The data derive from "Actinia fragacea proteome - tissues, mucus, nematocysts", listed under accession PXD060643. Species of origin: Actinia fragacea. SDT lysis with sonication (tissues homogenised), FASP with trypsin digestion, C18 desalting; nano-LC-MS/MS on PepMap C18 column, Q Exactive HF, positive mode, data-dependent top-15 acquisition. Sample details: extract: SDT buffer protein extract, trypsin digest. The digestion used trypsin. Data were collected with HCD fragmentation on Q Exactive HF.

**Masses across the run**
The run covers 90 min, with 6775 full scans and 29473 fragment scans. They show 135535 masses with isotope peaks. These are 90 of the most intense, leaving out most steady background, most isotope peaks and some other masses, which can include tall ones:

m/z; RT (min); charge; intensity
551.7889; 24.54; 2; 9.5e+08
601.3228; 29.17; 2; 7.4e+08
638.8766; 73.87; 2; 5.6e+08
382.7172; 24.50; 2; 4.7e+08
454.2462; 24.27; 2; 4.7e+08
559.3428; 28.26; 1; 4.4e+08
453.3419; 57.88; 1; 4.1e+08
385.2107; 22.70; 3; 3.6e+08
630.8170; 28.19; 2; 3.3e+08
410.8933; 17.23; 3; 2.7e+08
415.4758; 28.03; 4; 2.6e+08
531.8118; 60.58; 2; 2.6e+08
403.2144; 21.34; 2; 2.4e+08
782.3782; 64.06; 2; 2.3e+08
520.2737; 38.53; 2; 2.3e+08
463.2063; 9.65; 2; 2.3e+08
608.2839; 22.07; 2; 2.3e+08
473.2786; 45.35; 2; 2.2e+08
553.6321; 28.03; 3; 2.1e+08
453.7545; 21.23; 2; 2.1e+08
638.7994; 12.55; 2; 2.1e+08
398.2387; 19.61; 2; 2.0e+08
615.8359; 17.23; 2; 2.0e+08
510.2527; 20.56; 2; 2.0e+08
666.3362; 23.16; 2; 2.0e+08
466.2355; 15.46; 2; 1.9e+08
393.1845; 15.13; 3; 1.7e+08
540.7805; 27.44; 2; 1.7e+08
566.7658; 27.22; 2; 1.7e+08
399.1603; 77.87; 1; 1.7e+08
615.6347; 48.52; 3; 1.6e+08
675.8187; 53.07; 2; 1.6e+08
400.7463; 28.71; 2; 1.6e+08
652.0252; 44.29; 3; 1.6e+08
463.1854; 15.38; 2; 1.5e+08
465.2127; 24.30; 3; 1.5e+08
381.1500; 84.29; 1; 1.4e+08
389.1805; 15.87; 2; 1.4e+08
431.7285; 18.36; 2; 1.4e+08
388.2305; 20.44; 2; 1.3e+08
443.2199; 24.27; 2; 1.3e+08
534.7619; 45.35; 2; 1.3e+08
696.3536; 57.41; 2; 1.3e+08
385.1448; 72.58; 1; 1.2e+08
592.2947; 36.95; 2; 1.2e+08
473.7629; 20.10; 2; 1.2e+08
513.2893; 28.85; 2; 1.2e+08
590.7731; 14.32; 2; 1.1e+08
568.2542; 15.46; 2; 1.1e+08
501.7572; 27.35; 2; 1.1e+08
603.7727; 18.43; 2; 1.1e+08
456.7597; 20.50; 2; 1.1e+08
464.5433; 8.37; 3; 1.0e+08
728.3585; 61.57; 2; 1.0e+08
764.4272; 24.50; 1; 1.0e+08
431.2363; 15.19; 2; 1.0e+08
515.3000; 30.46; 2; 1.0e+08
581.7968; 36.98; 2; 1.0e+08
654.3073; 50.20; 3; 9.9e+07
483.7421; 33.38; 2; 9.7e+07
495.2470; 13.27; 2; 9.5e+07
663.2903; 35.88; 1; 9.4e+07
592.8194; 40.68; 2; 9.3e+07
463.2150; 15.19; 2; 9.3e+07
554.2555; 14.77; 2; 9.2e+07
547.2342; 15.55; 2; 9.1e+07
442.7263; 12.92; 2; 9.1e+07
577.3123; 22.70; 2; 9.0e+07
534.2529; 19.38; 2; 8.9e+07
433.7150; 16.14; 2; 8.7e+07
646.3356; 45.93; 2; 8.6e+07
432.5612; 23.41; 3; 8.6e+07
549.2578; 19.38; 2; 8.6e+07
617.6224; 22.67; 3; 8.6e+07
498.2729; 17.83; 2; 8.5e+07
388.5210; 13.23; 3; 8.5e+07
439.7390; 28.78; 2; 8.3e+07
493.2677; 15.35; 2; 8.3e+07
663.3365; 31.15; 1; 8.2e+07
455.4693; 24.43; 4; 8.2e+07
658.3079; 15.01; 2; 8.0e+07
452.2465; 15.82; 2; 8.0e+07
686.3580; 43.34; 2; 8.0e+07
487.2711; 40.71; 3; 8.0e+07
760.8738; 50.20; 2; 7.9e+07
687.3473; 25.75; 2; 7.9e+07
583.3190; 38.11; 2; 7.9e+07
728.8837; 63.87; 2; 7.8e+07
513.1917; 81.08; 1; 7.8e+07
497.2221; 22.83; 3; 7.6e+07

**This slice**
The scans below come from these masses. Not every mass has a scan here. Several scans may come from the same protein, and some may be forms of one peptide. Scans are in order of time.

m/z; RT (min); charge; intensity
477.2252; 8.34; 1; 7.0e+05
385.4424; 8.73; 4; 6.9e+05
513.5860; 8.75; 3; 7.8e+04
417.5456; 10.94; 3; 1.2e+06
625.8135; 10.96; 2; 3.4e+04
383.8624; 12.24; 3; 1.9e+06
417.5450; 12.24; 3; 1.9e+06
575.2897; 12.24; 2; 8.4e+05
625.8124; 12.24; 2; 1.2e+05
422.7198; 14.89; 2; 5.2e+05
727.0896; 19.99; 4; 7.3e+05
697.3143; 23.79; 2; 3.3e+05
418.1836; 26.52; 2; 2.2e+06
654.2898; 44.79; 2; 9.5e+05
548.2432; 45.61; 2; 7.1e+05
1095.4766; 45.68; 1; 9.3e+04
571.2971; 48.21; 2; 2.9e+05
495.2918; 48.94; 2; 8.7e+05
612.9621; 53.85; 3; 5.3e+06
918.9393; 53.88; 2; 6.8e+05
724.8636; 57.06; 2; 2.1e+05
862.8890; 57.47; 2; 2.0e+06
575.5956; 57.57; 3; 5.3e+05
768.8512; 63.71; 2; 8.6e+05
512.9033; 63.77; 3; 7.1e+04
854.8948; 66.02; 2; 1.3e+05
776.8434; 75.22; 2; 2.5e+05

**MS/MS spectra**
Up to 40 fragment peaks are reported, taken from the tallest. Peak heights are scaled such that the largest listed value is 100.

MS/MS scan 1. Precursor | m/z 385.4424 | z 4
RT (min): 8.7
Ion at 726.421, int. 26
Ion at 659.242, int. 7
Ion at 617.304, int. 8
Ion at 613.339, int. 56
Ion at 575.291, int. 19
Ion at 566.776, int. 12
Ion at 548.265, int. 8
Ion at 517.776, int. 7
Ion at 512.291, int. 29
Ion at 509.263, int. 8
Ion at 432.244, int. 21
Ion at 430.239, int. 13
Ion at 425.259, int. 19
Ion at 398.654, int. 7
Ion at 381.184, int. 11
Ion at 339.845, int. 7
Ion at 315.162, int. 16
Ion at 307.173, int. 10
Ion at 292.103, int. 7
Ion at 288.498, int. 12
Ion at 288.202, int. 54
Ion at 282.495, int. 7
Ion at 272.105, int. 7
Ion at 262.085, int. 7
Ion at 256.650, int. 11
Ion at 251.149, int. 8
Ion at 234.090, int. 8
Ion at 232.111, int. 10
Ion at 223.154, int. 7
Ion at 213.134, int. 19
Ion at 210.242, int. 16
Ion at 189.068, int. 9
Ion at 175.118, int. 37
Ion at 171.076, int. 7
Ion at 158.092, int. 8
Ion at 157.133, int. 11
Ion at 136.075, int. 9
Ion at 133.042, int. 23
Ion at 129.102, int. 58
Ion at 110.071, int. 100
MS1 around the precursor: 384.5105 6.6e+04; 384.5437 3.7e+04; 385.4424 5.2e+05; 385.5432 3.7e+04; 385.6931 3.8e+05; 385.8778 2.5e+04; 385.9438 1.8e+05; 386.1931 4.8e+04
Best candidate: KC[Carbamidomethyl]TDGNHLTSHLR (99%)
From: Blue chromoprotein 2 (A0A1D7XF02, Actinia tenebrosa)
Peak annotations:
* 110.071 = imm H
* 133.042 = imm C(cam)
* 158.092 = y1-NH3
* 175.118 = y1
* 213.134 = y3²⁺
* 223.154 = internal HL-CO
* 234.090 = internal C[Carbamidomethyl]T-CO
* 251.149 = internal HL
* 256.650 = y4²⁺
* 262.085 = internal C[Carbamidomethyl]T
* 272.105 = b2-NH3
* 288.202 = y2
* 288.498 = y7³⁺
* 307.173 = y5²⁺
* 381.184 = prec-NH3⁴⁺
* 398.654 = b7-NH3²⁺
* 425.259 = y3
* 432.244 = y7²⁺
* 509.263 = y9-NH3²⁺
* 512.291 = y4
* 517.776 = y9²⁺
* 566.776 = y10-NH3²⁺
* 575.291 = y10²⁺
* 613.339 = y5
* 617.304 = y11-NH3²⁺
* 659.242 = b6-NH3
* 726.421 = y6

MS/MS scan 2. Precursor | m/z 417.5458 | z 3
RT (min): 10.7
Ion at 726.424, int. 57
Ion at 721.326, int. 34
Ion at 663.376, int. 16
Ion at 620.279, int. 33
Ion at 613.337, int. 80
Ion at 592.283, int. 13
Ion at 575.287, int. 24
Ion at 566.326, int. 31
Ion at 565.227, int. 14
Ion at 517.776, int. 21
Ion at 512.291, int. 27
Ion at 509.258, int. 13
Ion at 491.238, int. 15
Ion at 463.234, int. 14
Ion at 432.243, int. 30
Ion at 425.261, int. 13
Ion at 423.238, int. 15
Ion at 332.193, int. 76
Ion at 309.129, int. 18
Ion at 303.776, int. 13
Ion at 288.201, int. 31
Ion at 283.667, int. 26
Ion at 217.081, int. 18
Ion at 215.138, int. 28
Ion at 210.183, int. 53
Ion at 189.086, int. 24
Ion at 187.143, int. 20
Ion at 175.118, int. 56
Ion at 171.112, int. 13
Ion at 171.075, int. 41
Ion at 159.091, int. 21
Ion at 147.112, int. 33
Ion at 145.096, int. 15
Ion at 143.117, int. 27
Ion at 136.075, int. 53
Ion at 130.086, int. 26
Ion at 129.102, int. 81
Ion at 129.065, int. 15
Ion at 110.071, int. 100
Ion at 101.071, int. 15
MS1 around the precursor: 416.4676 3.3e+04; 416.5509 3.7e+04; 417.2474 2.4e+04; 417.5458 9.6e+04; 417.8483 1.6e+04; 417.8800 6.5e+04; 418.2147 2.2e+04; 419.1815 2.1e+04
Compared with scan 1, this peptide measures about 288.12 Da lighter. The peaks in common include that scan's y2, y3, y4, y5, y6, y7²⁺, y9²⁺ and y10²⁺.
Best candidate: TDGNHLTSHLR (99%)
From: Blue chromoprotein 2 (A0A1D7XF02, Actinia tenebrosa)
Peak annotations:
* 110.071 = imm H
* 175.118 = y1
* 187.143 = internal LT-CO
* 189.086 = a2
* 215.138 = internal LT
* 217.081 = b2
* 288.201 = y2
* 309.129 = internal GNH
* 423.238 = y7-H2O²⁺
* 425.261 = y3
* 432.243 = y7²⁺
* 509.258 = y9-NH3²⁺
* 512.291 = y4
* 517.776 = y9²⁺
* 575.287 = y10²⁺
* 613.337 = y5
* 620.279 = b6-H2O
* 721.326 = b7-H2O
* 726.424 = y6

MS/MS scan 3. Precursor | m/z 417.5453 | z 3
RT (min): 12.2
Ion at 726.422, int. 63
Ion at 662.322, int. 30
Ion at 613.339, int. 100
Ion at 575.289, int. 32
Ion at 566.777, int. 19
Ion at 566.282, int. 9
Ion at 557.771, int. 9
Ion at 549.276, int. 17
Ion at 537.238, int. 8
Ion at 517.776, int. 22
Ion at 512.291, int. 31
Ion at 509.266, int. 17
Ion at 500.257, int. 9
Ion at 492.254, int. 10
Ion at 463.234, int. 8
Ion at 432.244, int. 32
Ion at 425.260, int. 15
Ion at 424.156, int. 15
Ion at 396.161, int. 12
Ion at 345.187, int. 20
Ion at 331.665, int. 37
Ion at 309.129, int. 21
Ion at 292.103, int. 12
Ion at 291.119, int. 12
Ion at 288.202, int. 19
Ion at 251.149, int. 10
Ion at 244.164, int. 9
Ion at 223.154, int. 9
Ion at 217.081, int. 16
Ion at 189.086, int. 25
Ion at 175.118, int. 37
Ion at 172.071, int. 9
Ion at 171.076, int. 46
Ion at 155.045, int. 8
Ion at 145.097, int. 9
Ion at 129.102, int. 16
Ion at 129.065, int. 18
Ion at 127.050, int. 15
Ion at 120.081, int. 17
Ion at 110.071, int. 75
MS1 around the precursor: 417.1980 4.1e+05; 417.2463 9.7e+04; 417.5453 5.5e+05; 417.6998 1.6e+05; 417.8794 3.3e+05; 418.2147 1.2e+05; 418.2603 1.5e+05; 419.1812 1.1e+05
Same precursor as scan 2. Recurring here: that scan's y2, y3, y4, y5, y6, y7²⁺, y9²⁺ and y10²⁺.
Best candidate: TDGNHLTSHLR (99%)
From: Blue chromoprotein 2 (A0A1D7XF02, Actinia tenebrosa)
Peak annotations:
* 110.071 = imm H
* 172.071 = internal GN
* 175.118 = y1
* 189.086 = a2
* 217.081 = b2
* 223.154 = internal HL-CO
* 251.149 = internal HL
* 288.202 = y2
* 309.129 = internal GNH
* 424.156 = internal DGNH
* 425.260 = y3
* 432.244 = y7²⁺
* 509.266 = y9-NH3²⁺
* 512.291 = y4
* 517.776 = y9²⁺
* 566.282 = y10-H2O²⁺
* 566.777 = y10-NH3²⁺
* 575.289 = y10²⁺
* 613.339 = y5
* 726.422 = y6

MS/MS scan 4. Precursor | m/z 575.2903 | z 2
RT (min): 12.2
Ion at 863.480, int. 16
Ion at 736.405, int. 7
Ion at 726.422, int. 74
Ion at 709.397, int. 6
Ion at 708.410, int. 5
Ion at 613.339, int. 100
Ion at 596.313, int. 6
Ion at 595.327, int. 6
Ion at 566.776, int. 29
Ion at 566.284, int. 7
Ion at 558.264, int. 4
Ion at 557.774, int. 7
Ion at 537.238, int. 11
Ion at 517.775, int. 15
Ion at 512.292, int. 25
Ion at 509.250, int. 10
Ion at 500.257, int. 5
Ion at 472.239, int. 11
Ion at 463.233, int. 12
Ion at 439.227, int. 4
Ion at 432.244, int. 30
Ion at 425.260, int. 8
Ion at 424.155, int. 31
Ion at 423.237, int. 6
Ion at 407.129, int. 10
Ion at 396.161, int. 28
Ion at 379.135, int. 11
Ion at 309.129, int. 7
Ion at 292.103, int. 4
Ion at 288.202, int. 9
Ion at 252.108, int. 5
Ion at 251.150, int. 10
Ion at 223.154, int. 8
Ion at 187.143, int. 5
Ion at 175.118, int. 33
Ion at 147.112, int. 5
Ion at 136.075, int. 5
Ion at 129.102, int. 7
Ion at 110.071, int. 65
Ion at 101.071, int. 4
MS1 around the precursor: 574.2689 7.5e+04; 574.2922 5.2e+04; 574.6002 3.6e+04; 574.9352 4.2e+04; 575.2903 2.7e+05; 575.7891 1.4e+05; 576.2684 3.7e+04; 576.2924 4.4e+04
Relative to scan 3, this peptide measures about 101.05 Da lighter. The two peak together, so the shorter may have broken off the longer in the ion source. Shared peaks include scan 3's y1, y2, y3, y4, y5, y6, y7²⁺ and y9²⁺.
Best candidate: DGNHLTSHLR (99%)
From: Blue chromoprotein 2 (A0A1D7XF02, Actinia tenebrosa)
Peak annotations:
* 110.071 = imm H
* 175.118 = y1
* 223.154 = internal HL-CO
* 251.150 = internal HL
* 252.108 = internal NH
* 288.202 = y2
* 309.129 = internal GNH
* 396.161 = a4
* 407.129 = b4-NH3
* 423.237 = y7-H2O²⁺
* 424.155 = b4
* 425.260 = y3
* 432.244 = y7²⁺
* 439.227 = internal HLTS
* 512.292 = y4
* 517.775 = y9²⁺
* 537.238 = b5
* 566.284 = prec-H2O²⁺
* 566.776 = prec-NH3²⁺
* 595.327 = y5-H2O
* 596.313 = y5-NH3
* 613.339 = y5
* 708.410 = y6-H2O
* 709.397 = y6-NH3
* 726.422 = y6
* 863.480 = y7

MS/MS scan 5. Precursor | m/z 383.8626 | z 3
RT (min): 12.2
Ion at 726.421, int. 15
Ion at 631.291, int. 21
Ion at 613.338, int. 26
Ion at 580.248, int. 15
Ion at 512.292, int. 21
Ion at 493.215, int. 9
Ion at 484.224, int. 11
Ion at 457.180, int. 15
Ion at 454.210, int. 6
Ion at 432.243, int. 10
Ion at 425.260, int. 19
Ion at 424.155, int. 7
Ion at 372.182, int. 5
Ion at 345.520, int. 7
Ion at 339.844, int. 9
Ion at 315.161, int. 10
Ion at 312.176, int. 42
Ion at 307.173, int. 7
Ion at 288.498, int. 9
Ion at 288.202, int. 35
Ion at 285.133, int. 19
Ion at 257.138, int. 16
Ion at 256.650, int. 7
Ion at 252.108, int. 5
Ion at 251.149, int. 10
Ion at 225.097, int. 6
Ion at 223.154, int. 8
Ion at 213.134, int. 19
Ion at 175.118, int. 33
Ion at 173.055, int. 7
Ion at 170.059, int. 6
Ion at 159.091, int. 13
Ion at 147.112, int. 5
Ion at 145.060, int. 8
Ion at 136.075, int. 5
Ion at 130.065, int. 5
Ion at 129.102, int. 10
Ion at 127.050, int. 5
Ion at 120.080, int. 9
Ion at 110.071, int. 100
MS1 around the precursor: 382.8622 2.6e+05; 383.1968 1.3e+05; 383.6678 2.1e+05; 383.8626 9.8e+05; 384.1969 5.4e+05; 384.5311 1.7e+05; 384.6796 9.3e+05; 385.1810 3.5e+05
The same neutral mass as scan 4, in a different charge state and at about the same time. Shared peaks include that scan's b4, y1, y2, y3, y4, y5, y6 and y7²⁺.
Best candidate: DGNHLTSHLR (99%)
From: Blue chromoprotein 2 (A0A1D7XF02, Actinia tenebrosa)
Peak annotations:
* 110.071 = imm H
* 145.060 = a2
* 173.055 = b2
* 175.118 = y1
* 213.134 = y3²⁺
* 223.154 = internal HL-CO
* 225.097 = internal SH
* 251.149 = internal HL
* 252.108 = internal NH
* 256.650 = y4²⁺
* 288.202 = y2
* 288.498 = y7³⁺
* 307.173 = y5²⁺
* 345.520 = y9³⁺
* 424.155 = b4
* 425.260 = y3
* 432.243 = y7²⁺
* 512.292 = y4
* 613.338 = y5
* 726.421 = y6

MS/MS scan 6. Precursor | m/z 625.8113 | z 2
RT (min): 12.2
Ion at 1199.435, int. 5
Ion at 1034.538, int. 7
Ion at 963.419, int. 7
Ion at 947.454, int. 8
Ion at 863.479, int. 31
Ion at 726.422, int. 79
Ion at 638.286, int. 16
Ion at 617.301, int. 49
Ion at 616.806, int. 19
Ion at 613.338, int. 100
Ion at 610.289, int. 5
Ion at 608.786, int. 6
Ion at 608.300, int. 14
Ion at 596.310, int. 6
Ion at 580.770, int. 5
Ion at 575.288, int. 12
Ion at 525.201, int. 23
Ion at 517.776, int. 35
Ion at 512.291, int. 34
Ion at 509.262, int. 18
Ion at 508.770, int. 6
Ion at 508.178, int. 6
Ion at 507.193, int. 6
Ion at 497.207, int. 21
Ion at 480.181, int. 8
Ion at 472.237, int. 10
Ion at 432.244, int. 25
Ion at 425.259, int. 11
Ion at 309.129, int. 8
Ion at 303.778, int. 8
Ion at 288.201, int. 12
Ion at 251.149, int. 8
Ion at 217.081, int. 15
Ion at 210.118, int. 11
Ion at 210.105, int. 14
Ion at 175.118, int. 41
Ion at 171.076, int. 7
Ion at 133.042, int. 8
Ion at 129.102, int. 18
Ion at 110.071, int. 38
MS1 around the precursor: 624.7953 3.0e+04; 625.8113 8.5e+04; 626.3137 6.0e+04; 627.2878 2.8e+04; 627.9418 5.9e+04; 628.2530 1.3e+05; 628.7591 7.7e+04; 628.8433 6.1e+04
Same neutral mass as scan 3, in a different charge state and at about the same time. Shared peaks include scan 3's y2, y3, y4, y5, y6, y7²⁺, y9²⁺ and y10²⁺.
Best candidate: TDGNHLTSHLR (99%)
From: Blue chromoprotein 2 (A0A1D7XF02, Actinia tenebrosa)
Peak annotations:
* 110.071 = imm H
* 175.118 = y1
* 217.081 = b2
* 251.149 = internal HL
* 288.201 = y2
* 309.129 = internal GNH
* 425.259 = y3
* 432.244 = y7²⁺
* 497.207 = a5
* 507.193 = b5-H2O
* 508.178 = b5-NH3
* 508.770 = y9-H2O²⁺
* 509.262 = y9-NH3²⁺
* 512.291 = y4
* 517.776 = y9²⁺
* 525.201 = b5
* 575.288 = y10²⁺
* 596.310 = y5-NH3
* 610.289 = a6
* 613.338 = y5
* 616.806 = prec-H2O²⁺
* 617.301 = prec-NH3²⁺
* 638.286 = b6
* 726.422 = y6
* 863.479 = y7
* 963.419 = b9
* 1034.538 = y9

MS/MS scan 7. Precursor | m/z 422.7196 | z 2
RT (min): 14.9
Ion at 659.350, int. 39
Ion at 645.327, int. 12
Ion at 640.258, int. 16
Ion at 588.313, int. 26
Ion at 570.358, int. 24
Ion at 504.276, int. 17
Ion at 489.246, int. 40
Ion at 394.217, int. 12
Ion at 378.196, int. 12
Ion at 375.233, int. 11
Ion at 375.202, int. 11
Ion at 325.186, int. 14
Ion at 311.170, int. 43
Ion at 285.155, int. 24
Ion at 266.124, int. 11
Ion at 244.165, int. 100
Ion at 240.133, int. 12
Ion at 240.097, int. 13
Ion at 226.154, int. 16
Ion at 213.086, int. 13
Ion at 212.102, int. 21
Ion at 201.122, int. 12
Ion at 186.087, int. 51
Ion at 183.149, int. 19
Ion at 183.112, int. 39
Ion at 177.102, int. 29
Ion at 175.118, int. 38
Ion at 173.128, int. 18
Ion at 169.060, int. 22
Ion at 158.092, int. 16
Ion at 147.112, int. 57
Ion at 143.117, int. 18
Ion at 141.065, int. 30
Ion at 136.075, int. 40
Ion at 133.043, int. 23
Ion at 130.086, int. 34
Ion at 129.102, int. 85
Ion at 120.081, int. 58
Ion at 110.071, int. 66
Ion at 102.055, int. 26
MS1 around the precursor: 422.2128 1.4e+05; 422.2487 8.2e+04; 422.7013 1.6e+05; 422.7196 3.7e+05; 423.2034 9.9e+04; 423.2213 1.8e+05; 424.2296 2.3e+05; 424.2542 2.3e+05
Best candidate: ANAVNMPK (99%)
From: Blue chromoprotein 2 (A0A1D7XF02, Actinia tenebrosa)
Peak annotations:
* 129.102 = y1-H2O
* 130.086 = y1-NH3
* 147.112 = y1
* 158.092 = a2
* 169.060 = b2-NH3
* 186.087 = b2
* 226.154 = y2-H2O
* 240.097 = b3-NH3
* 244.165 = y2
* 285.155 = internal NAV
* 375.202 = y3
* 489.246 = y4
* 588.313 = y5
* 659.350 = y6

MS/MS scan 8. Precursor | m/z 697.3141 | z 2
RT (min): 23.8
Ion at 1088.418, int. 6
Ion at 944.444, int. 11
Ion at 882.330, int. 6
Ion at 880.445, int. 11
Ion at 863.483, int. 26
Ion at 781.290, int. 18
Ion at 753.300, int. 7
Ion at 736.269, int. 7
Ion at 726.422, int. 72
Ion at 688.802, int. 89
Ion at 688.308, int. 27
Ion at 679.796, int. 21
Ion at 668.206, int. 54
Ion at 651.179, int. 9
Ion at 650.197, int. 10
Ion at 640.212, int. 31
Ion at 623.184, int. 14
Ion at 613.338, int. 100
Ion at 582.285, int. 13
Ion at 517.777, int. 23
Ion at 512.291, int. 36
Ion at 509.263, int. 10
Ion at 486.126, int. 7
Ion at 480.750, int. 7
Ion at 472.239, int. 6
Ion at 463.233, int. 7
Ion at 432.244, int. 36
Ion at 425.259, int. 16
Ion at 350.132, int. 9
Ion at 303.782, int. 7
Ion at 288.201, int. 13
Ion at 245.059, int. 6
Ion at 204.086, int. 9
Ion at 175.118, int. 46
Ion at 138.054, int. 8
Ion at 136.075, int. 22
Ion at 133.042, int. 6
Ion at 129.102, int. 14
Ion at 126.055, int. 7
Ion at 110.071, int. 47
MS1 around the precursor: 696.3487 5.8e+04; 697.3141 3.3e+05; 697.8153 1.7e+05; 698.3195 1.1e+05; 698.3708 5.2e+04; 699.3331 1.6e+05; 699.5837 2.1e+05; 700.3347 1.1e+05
Relative to scan 2, the neutral mass is about 143.00 Da heavier. Shared peaks include that scan's y1, y2, y3, y4, y5, y6, y7²⁺ and y9²⁺.
Best candidate: C[Pyro-carbamidomethyl]TDGNHLTSHLR (75%)
From: Blue chromoprotein 2 (A0A1D7XF02, Actinia tenebrosa), if the peptide is right
Peak annotations:
* 110.071 = imm H
* 175.118 = y1
* 245.059 = b2
* 288.201 = y2
* 425.259 = y3
* 432.244 = y7²⁺
* 480.750 = y8-NH3²⁺
* 509.263 = y9-NH3²⁺
* 512.291 = y4
* 517.777 = y9²⁺
* 613.338 = y5
* 640.212 = a6
* 650.197 = b6-H2O
* 651.179 = b6-NH3
* 668.206 = b6
* 688.308 = prec-H2O²⁺
* 688.802 = prec-NH3²⁺
* 726.422 = y6
* 781.290 = b7
* 863.483 = y7
* 882.330 = b8
* 1088.418 = b10-H2O

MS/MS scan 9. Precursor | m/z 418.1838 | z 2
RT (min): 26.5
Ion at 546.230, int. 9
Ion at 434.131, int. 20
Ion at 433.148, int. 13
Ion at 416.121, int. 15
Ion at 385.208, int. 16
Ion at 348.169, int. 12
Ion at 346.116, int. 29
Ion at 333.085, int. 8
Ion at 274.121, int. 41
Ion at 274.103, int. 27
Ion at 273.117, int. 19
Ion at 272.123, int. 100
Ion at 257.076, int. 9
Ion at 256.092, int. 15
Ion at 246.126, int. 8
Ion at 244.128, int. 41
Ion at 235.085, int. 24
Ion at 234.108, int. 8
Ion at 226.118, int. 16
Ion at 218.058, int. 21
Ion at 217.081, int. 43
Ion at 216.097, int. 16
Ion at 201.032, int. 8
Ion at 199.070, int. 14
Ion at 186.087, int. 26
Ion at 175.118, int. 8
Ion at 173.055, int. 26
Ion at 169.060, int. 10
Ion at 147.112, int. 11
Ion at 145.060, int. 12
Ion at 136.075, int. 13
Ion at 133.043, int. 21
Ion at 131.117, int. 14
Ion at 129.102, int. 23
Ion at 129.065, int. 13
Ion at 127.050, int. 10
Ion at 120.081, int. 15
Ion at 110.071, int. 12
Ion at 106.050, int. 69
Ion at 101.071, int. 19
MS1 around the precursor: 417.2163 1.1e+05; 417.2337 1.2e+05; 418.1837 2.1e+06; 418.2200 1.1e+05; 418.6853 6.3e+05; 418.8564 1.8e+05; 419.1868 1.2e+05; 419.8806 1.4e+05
Best candidate: DGVLC[Carbamidomethyl]GQS (98%)
From: Blue chromoprotein 2 (A0A1D7XF02, Actinia tenebrosa)
Peak annotations:
* 101.071 = imm Q
* 106.050 = y1
* 133.043 = imm C(cam)
* 145.060 = a2
* 173.055 = b2
* 186.087 = internal GQ
* 216.097 = y2-H2O
* 217.081 = y2-NH3
* 218.058 = internal C[Carbamidomethyl]G
* 234.108 = y2
* 244.128 = a3
* 246.126 = internal LC[Carbamidomethyl]-CO
* 272.123 = b3
* 273.117 = y3-H2O
* 274.103 = y3-NH3
* 274.121 = internal LC[Carbamidomethyl]
* 346.116 = internal C[Carbamidomethyl]GQ
* 385.208 = b4
* 433.148 = y4-H2O
* 434.131 = y4-NH3
* 546.230 = y5-H2O

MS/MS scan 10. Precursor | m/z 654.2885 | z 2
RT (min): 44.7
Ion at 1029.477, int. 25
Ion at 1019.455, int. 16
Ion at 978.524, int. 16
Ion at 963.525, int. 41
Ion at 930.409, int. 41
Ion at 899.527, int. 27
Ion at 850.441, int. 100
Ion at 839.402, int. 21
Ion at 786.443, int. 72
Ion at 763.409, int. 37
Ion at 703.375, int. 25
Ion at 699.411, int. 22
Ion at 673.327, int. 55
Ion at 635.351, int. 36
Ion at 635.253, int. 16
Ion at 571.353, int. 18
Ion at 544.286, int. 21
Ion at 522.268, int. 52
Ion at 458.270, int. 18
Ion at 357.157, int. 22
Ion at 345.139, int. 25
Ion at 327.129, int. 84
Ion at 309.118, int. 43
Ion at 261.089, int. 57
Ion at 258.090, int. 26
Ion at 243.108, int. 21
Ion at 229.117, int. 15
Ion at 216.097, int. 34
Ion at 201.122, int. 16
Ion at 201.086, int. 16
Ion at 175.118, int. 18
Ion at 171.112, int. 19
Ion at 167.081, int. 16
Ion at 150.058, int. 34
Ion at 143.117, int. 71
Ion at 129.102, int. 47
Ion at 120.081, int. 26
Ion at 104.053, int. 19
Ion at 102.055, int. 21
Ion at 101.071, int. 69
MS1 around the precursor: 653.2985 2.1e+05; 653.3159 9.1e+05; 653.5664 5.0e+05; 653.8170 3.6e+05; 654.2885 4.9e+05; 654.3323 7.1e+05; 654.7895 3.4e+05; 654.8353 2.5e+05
Best candidate: KTAGWEPC[Carbamidomethyl]VEM (99%)
From: Blue chromoprotein 2 (A0A1D7XF02, Actinia tenebrosa)
Peak annotations:
* 102.055 = imm E
* 104.053 = imm M
* 150.058 = y1
* 261.089 = y2-H2O
* 544.286 = b5
* 635.253 = y5
* 673.327 = b6
* 930.409 = b8
* 1029.477 = b9

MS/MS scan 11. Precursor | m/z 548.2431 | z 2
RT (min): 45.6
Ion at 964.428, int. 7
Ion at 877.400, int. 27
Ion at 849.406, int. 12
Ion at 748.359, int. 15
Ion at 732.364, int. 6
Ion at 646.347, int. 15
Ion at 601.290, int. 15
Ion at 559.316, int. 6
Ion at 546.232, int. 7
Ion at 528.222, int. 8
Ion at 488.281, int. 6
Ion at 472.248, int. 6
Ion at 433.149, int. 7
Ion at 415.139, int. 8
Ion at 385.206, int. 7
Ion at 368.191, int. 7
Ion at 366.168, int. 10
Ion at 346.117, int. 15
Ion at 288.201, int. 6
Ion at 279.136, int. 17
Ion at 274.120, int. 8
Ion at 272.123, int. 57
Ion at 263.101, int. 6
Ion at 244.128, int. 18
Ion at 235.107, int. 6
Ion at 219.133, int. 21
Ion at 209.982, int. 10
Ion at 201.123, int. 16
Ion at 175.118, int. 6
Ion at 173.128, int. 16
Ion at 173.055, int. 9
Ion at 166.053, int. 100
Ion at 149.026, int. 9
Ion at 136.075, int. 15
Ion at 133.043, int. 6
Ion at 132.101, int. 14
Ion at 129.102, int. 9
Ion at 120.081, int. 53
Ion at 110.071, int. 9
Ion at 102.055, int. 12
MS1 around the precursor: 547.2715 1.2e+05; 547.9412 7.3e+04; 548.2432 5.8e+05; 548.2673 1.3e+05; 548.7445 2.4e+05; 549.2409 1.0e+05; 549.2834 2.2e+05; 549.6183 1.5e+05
Compared with scan 9, the neutral mass is about 260.12 Da heavier. Shared peaks include scan 9's b2, b3 and b4. Moved by the same mass: scan 9's y1 to 366.168 (y3 here).
Best candidate: DGVLC[Carbamidomethyl]GQSLM[Oxidation] (99%)
From: Blue chromoprotein 2 (A0A1D7XF02, Actinia tenebrosa)
Peak annotations:
* 102.055 = y1-CH4SO
* 133.043 = imm C(cam)
* 166.053 = y1
* 173.055 = b2
* 244.128 = a3
* 272.123 = b3
* 279.136 = y2
* 346.117 = internal C[Carbamidomethyl]GQ
* 366.168 = y3
* 385.206 = b4
* 433.149 = internal C[Carbamidomethyl]GQS

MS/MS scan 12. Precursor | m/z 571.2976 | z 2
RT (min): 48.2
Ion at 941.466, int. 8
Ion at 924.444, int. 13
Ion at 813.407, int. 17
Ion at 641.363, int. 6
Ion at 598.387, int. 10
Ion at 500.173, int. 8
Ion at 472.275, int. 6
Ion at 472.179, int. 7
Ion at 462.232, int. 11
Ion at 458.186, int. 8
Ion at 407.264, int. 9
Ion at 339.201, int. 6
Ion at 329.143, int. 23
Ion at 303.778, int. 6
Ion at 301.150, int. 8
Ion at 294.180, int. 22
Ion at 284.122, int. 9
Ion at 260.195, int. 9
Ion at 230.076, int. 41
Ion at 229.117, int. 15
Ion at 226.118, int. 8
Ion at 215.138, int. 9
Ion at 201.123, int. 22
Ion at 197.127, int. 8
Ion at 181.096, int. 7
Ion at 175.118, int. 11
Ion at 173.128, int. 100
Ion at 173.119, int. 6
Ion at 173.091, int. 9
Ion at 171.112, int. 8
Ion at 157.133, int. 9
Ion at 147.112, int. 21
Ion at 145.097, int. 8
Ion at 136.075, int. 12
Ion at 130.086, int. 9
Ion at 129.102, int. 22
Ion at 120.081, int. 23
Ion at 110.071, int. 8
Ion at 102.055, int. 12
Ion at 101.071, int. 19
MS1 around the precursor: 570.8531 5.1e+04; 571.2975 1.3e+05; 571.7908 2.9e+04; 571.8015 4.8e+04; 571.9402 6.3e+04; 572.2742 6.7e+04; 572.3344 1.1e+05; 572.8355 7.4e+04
Best candidate: SIQGDSFIFK (99%)
From: Blue chromoprotein 2 (A0A1D7XF02, Actinia tenebrosa)
Peak annotations:
* 101.071 = imm Q
* 120.081 = imm F
* 129.102 = y1-H2O
* 130.086 = y1-NH3
* 147.112 = y1
* 173.128 = a2
* 201.123 = b2
* 294.180 = y2
* 407.264 = y3
* 462.232 = y8-H2O²⁺
* 641.363 = y5
* 813.407 = y7
* 924.444 = y8-NH3
* 941.466 = y8

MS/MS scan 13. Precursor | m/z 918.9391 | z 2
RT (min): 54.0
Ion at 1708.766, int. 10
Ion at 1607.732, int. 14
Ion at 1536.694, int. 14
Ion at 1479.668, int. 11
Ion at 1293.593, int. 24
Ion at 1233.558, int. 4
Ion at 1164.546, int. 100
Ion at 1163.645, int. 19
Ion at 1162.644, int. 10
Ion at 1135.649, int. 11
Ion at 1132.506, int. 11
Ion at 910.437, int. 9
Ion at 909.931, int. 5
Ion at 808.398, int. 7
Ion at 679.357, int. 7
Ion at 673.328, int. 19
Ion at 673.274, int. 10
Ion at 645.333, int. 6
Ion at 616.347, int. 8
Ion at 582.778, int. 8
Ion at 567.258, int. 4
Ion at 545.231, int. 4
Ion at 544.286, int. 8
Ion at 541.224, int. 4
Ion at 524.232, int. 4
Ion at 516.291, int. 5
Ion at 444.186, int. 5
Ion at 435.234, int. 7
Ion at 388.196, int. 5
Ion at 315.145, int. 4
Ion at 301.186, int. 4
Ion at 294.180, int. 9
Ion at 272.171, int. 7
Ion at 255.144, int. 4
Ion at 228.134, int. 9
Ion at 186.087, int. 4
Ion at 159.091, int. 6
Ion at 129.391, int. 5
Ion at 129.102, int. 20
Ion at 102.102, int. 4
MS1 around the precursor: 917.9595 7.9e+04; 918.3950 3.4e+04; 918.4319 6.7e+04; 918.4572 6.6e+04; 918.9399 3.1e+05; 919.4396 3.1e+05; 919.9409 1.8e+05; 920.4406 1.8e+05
Relative to scan 10, this peptide measures about 529.30 Da heavier. Recurring here: that scan's b5 and b6. Moved by the same mass: that scan's y1 to 679.357 (y5 here), y5 to 1164.546 (y9 here).
Best candidate: KTAGWEPC[Carbamidomethyl]VEMLYPR (99%)
From: Blue chromoprotein 2 (A0A1D7XF02, Actinia tenebrosa)
Peak annotations:
* 159.091 = imm W
* 255.144 = y2-NH3
* 272.171 = y2
* 301.186 = b3
* 315.145 = internal AGW
* 435.234 = y3
* 444.186 = internal AGWE
* 516.291 = a5
* 544.286 = b5
* 582.778 = y9²⁺
* 645.333 = a6
* 673.328 = b6
* 679.357 = y5
* 808.398 = y6
* 909.931 = prec-H2O²⁺
* 910.437 = prec-H2O²⁺ iso1
* 1164.546 = y9
* 1293.593 = y10
* 1479.668 = y11
* 1536.694 = y12
* 1607.732 = y13
* 1708.766 = y14

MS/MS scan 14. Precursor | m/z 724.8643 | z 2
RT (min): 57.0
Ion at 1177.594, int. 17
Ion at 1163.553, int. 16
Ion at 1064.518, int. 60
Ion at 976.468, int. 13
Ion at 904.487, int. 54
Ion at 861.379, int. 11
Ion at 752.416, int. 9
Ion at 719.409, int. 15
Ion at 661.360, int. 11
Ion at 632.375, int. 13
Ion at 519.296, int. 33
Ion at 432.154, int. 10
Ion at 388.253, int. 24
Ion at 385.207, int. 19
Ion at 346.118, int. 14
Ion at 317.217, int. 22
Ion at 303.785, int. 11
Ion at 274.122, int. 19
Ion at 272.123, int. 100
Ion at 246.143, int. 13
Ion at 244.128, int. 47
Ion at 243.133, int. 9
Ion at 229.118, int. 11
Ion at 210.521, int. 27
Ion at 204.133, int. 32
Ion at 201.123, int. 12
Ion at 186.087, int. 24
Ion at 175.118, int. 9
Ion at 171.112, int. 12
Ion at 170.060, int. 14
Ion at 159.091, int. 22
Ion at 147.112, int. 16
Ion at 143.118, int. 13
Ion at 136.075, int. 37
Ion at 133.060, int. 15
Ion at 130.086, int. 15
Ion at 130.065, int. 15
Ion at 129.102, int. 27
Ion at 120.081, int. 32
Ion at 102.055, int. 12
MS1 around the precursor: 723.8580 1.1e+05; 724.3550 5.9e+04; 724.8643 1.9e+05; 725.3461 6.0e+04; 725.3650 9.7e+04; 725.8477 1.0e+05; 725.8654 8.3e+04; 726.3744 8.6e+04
Best candidate: no reliable match

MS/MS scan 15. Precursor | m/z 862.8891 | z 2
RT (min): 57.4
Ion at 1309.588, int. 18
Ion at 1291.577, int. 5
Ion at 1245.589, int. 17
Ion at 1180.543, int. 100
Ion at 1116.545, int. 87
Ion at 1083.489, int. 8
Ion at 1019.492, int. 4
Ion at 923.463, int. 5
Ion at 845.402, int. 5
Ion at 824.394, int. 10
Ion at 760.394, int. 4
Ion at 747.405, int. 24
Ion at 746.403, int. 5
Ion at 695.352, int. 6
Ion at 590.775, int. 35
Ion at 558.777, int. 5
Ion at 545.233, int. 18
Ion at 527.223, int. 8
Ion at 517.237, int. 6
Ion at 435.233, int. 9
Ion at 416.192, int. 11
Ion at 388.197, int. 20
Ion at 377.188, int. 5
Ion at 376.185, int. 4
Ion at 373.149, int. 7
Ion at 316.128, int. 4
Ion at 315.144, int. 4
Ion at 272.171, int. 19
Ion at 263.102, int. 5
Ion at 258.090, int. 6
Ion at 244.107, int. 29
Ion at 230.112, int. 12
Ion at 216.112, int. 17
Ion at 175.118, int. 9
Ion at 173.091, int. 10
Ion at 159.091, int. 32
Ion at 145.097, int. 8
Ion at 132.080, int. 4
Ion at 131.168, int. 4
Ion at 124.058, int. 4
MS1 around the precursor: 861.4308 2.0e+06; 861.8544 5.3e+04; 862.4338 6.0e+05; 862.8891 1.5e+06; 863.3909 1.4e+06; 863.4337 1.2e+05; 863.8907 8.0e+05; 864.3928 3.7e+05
Best candidate: TAGWEPC[Carbamidomethyl]VEM[Oxidation]LYPR (99%)
From: Blue chromoprotein 2 (A0A1D7XF02, Actinia tenebrosa)
Peak annotations:
* 145.097 = a2
* 159.091 = imm W
* 173.091 = b2
* 175.118 = y1
* 216.112 = internal GW-CO
* 230.112 = b3
* 244.107 = internal GW
* 258.090 = internal PC[Carbamidomethyl]
* 272.171 = y2
* 315.144 = internal AGW
* 316.128 = internal WE
* 373.149 = internal GWE
* 388.197 = a4
* 416.192 = b4
* 435.233 = y3
* 517.237 = a5
* 527.223 = b5-H2O
* 545.233 = b5
* 558.777 = y9-CH4SO²⁺
* 590.775 = y9²⁺
* 695.352 = y5
* 760.394 = y6-CH4SO
* 824.394 = y6
* 923.463 = y7
* 1019.492 = y8-CH4SO
* 1083.489 = y8
* 1116.545 = y9-CH4SO
* 1180.543 = y9
* 1245.589 = y10-CH4SO
* 1291.577 = y10-H2O
* 1309.588 = y10

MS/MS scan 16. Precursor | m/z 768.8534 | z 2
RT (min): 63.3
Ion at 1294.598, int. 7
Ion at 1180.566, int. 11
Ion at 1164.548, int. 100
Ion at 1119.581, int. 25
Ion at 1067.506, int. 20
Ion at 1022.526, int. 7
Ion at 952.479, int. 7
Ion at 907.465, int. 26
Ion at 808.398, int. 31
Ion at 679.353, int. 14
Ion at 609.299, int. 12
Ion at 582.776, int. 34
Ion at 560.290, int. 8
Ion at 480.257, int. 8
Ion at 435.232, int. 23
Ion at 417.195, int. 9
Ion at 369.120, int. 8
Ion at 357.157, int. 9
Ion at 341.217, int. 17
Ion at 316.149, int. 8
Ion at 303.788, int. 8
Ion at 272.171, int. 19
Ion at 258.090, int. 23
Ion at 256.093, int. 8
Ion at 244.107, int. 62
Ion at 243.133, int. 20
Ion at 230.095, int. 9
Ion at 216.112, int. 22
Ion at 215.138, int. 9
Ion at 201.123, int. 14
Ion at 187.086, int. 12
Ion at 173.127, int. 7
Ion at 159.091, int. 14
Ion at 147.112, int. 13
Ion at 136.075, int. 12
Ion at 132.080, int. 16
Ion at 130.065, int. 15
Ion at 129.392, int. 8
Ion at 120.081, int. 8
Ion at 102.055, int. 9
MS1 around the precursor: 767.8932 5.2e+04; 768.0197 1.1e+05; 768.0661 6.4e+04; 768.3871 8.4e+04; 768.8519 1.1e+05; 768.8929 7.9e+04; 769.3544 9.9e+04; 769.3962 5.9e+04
Against scan 13, the neutral mass is about 300.17 Da lighter. Shared peaks include that scan's y2, y3, y5, y6, y9 and y9²⁺.
Best candidate: GWEPC[Carbamidomethyl]VEMLYPR (99%)
From: Blue chromoprotein 2 (A0A1D7XF02, Actinia tenebrosa)
Peak annotations:
* 102.055 = imm E
* 136.075 = imm Y
* 159.091 = imm W
* 216.112 = a2
* 230.095 = internal PC[Carbamidomethyl]-CO
* 244.107 = b2
* 258.090 = internal PC[Carbamidomethyl]
* 272.171 = y2
* 357.157 = internal PC[Carbamidomethyl]V
* 435.232 = y3
* 582.776 = y9²⁺
* 679.353 = y5
* 808.398 = y6
* 907.465 = y7
* 1067.506 = y8
* 1164.548 = y9

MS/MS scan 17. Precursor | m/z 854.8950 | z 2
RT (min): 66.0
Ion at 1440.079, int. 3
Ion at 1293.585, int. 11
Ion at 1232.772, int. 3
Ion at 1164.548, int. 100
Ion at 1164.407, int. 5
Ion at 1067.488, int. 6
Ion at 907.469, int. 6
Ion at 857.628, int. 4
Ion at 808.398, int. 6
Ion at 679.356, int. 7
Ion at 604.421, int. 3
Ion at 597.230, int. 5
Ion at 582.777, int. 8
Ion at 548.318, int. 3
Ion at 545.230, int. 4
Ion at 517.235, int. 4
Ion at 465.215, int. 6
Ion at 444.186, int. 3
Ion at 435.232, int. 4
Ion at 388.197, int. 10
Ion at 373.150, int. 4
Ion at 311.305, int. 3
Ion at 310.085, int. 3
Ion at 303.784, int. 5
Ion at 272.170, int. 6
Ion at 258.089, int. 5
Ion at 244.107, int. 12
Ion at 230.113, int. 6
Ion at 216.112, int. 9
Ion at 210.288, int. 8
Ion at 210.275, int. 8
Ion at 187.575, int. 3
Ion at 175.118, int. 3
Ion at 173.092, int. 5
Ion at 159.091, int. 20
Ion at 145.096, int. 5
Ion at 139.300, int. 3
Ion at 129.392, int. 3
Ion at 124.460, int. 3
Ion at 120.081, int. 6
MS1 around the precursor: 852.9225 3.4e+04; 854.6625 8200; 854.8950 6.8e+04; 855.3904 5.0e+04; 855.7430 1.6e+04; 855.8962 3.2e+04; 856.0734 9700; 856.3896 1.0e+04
Relative to scan 15, this peptide measures about 15.99 Da lighter. Recurring here: scan 15's b2, b3, b5, y1, y2 and y3. Shifted by that mass: scan 15's y5 to 679.356, y6 to 808.398, y7 to 907.469, y8 to 1067.488, y9 to 1164.548.
Best candidate: TAGWEPC[Carbamidomethyl]VEMLYPR (99%)
From: Blue chromoprotein 2 (A0A1D7XF02, Actinia tenebrosa)
Peak annotations:
* 145.096 = a2
* 159.091 = imm W
* 173.092 = b2
* 175.118 = y1
* 216.112 = internal GW-CO
* 230.113 = b3
* 244.107 = internal GW
* 258.089 = internal PC[Carbamidomethyl]
* 272.170 = y2
* 373.150 = internal GWE
* 435.232 = y3
* 444.186 = internal AGWE
* 517.235 = a5
* 545.230 = b5
* 548.318 = y4
* 582.777 = y9²⁺
* 679.356 = y5
* 808.398 = y6
* 907.469 = y7
* 1067.488 = y8
* 1164.548 = y9
* 1293.585 = y10

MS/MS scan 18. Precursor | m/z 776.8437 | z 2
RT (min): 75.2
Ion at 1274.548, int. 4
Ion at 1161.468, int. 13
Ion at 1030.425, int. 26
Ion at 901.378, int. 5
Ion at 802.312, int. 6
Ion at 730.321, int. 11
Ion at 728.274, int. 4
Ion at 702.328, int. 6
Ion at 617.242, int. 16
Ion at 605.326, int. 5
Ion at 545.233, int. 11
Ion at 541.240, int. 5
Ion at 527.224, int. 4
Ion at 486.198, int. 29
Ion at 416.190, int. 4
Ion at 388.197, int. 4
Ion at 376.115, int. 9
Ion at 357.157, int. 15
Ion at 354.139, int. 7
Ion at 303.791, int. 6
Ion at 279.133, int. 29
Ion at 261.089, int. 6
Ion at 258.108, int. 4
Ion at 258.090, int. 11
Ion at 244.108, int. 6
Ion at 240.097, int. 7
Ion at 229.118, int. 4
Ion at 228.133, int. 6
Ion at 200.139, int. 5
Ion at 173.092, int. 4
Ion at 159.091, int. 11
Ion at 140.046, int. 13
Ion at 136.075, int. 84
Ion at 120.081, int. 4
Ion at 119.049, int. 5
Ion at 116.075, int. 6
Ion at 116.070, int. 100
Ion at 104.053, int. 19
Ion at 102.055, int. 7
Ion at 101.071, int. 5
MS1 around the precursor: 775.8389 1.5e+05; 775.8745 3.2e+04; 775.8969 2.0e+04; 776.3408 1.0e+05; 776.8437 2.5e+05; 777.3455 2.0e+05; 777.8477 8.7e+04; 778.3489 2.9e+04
Against scan 17, the neutral mass is about 156.10 Da lighter. The peaks in common include scan 17's b2 and b5. Moved by the same mass: scan 17's y2 to 116.070 (y1 here), y3 to 279.133 (y2 here).
Best candidate: TAGWEPC[Carbamidomethyl]VEMLYP (99%)
From: Blue chromoprotein 2 (A0A1D7XF02, Actinia tenebrosa)
Peak annotations:
* 102.055 = imm E
* 104.053 = imm M
* 116.070 = y1
* 136.075 = imm Y
* 159.091 = imm W
* 173.092 = b2
* 229.118 = internal VE
* 244.108 = internal GW
* 258.090 = internal PC[Carbamidomethyl]
* 261.089 = internal EM
* 279.133 = y2
* 357.157 = internal PC[Carbamidomethyl]V
* 388.197 = a4
* 416.190 = b4
* 486.198 = internal EPC[Carbamidomethyl]V
* 527.224 = b5-H2O
* 545.233 = b5
* 617.242 = internal PC[Carbamidomethyl]VEM
* 730.321 = internal PC[Carbamidomethyl]VEML
* 802.312 = b7
* 901.378 = b8
* 1030.425 = b9
* 1161.468 = b10
* 1274.548 = b11

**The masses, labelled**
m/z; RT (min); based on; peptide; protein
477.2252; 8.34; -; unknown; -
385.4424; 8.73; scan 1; KC[Carbamidomethyl]TDGNHLTSHLR; Blue chromoprotein 2 (A0A1D7XF02)
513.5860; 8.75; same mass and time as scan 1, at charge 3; KC[Carbamidomethyl]TDGNHLTSHLR; Blue chromoprotein 2 (A0A1D7XF02)
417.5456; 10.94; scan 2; TDGNHLTSHLR; Blue chromoprotein 2 (A0A1D7XF02)
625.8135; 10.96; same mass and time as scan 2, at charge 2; TDGNHLTSHLR; Blue chromoprotein 2 (A0A1D7XF02)
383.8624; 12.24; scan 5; DGNHLTSHLR; Blue chromoprotein 2 (A0A1D7XF02)
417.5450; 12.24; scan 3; TDGNHLTSHLR; Blue chromoprotein 2 (A0A1D7XF02)
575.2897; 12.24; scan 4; DGNHLTSHLR; Blue chromoprotein 2 (A0A1D7XF02)
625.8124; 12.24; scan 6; TDGNHLTSHLR; Blue chromoprotein 2 (A0A1D7XF02)
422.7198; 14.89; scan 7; ANAVNMPK; Blue chromoprotein 2 (A0A1D7XF02)
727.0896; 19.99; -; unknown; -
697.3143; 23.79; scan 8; C[Pyro-carbamidomethyl]TDGNHLTSHLR (uncertain); Blue chromoprotein 2 (A0A1D7XF02), if the peptide is right
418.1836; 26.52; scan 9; DGVLC[Carbamidomethyl]GQS; Blue chromoprotein 2 (A0A1D7XF02)
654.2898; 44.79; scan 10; KTAGWEPC[Carbamidomethyl]VEM; Blue chromoprotein 2 (A0A1D7XF02)
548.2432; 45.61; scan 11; DGVLC[Carbamidomethyl]GQSLM[Oxidation]; Blue chromoprotein 2 (A0A1D7XF02)
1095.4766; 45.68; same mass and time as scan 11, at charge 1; DGVLC[Carbamidomethyl]GQSLM[Oxidation]; Blue chromoprotein 2 (A0A1D7XF02)
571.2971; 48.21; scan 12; SIQGDSFIFK; Blue chromoprotein 2 (A0A1D7XF02)
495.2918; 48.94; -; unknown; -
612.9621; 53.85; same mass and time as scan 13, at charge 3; KTAGWEPC[Carbamidomethyl]VEMLYPR; Blue chromoprotein 2 (A0A1D7XF02)
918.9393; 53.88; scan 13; KTAGWEPC[Carbamidomethyl]VEMLYPR; Blue chromoprotein 2 (A0A1D7XF02)
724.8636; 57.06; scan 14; unknown; -
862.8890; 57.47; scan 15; TAGWEPC[Carbamidomethyl]VEM[Oxidation]LYPR; Blue chromoprotein 2 (A0A1D7XF02)
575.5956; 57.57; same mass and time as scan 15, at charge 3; TAGWEPC[Carbamidomethyl]VEM[Oxidation]LYPR; Blue chromoprotein 2 (A0A1D7XF02)
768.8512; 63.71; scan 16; GWEPC[Carbamidomethyl]VEMLYPR; Blue chromoprotein 2 (A0A1D7XF02)
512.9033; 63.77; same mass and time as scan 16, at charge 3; GWEPC[Carbamidomethyl]VEMLYPR; Blue chromoprotein 2 (A0A1D7XF02)
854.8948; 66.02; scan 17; TAGWEPC[Carbamidomethyl]VEMLYPR; Blue chromoprotein 2 (A0A1D7XF02)
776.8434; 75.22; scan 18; TAGWEPC[Carbamidomethyl]VEMLYP; Blue chromoprotein 2 (A0A1D7XF02)

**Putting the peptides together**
- Scans 1, 2, 3, 4, 5, 6, 7, 9, 10, 11, 12, 13, 15, 16, 17 and 18: 12 peptides of Blue chromoprotein 2 (A0A1D7XF02, Actinia tenebrosa). These scans cover residues 109-118, 136-160, 163-175 and 184-191 of its 232 residues. Scan 8 may belong here too.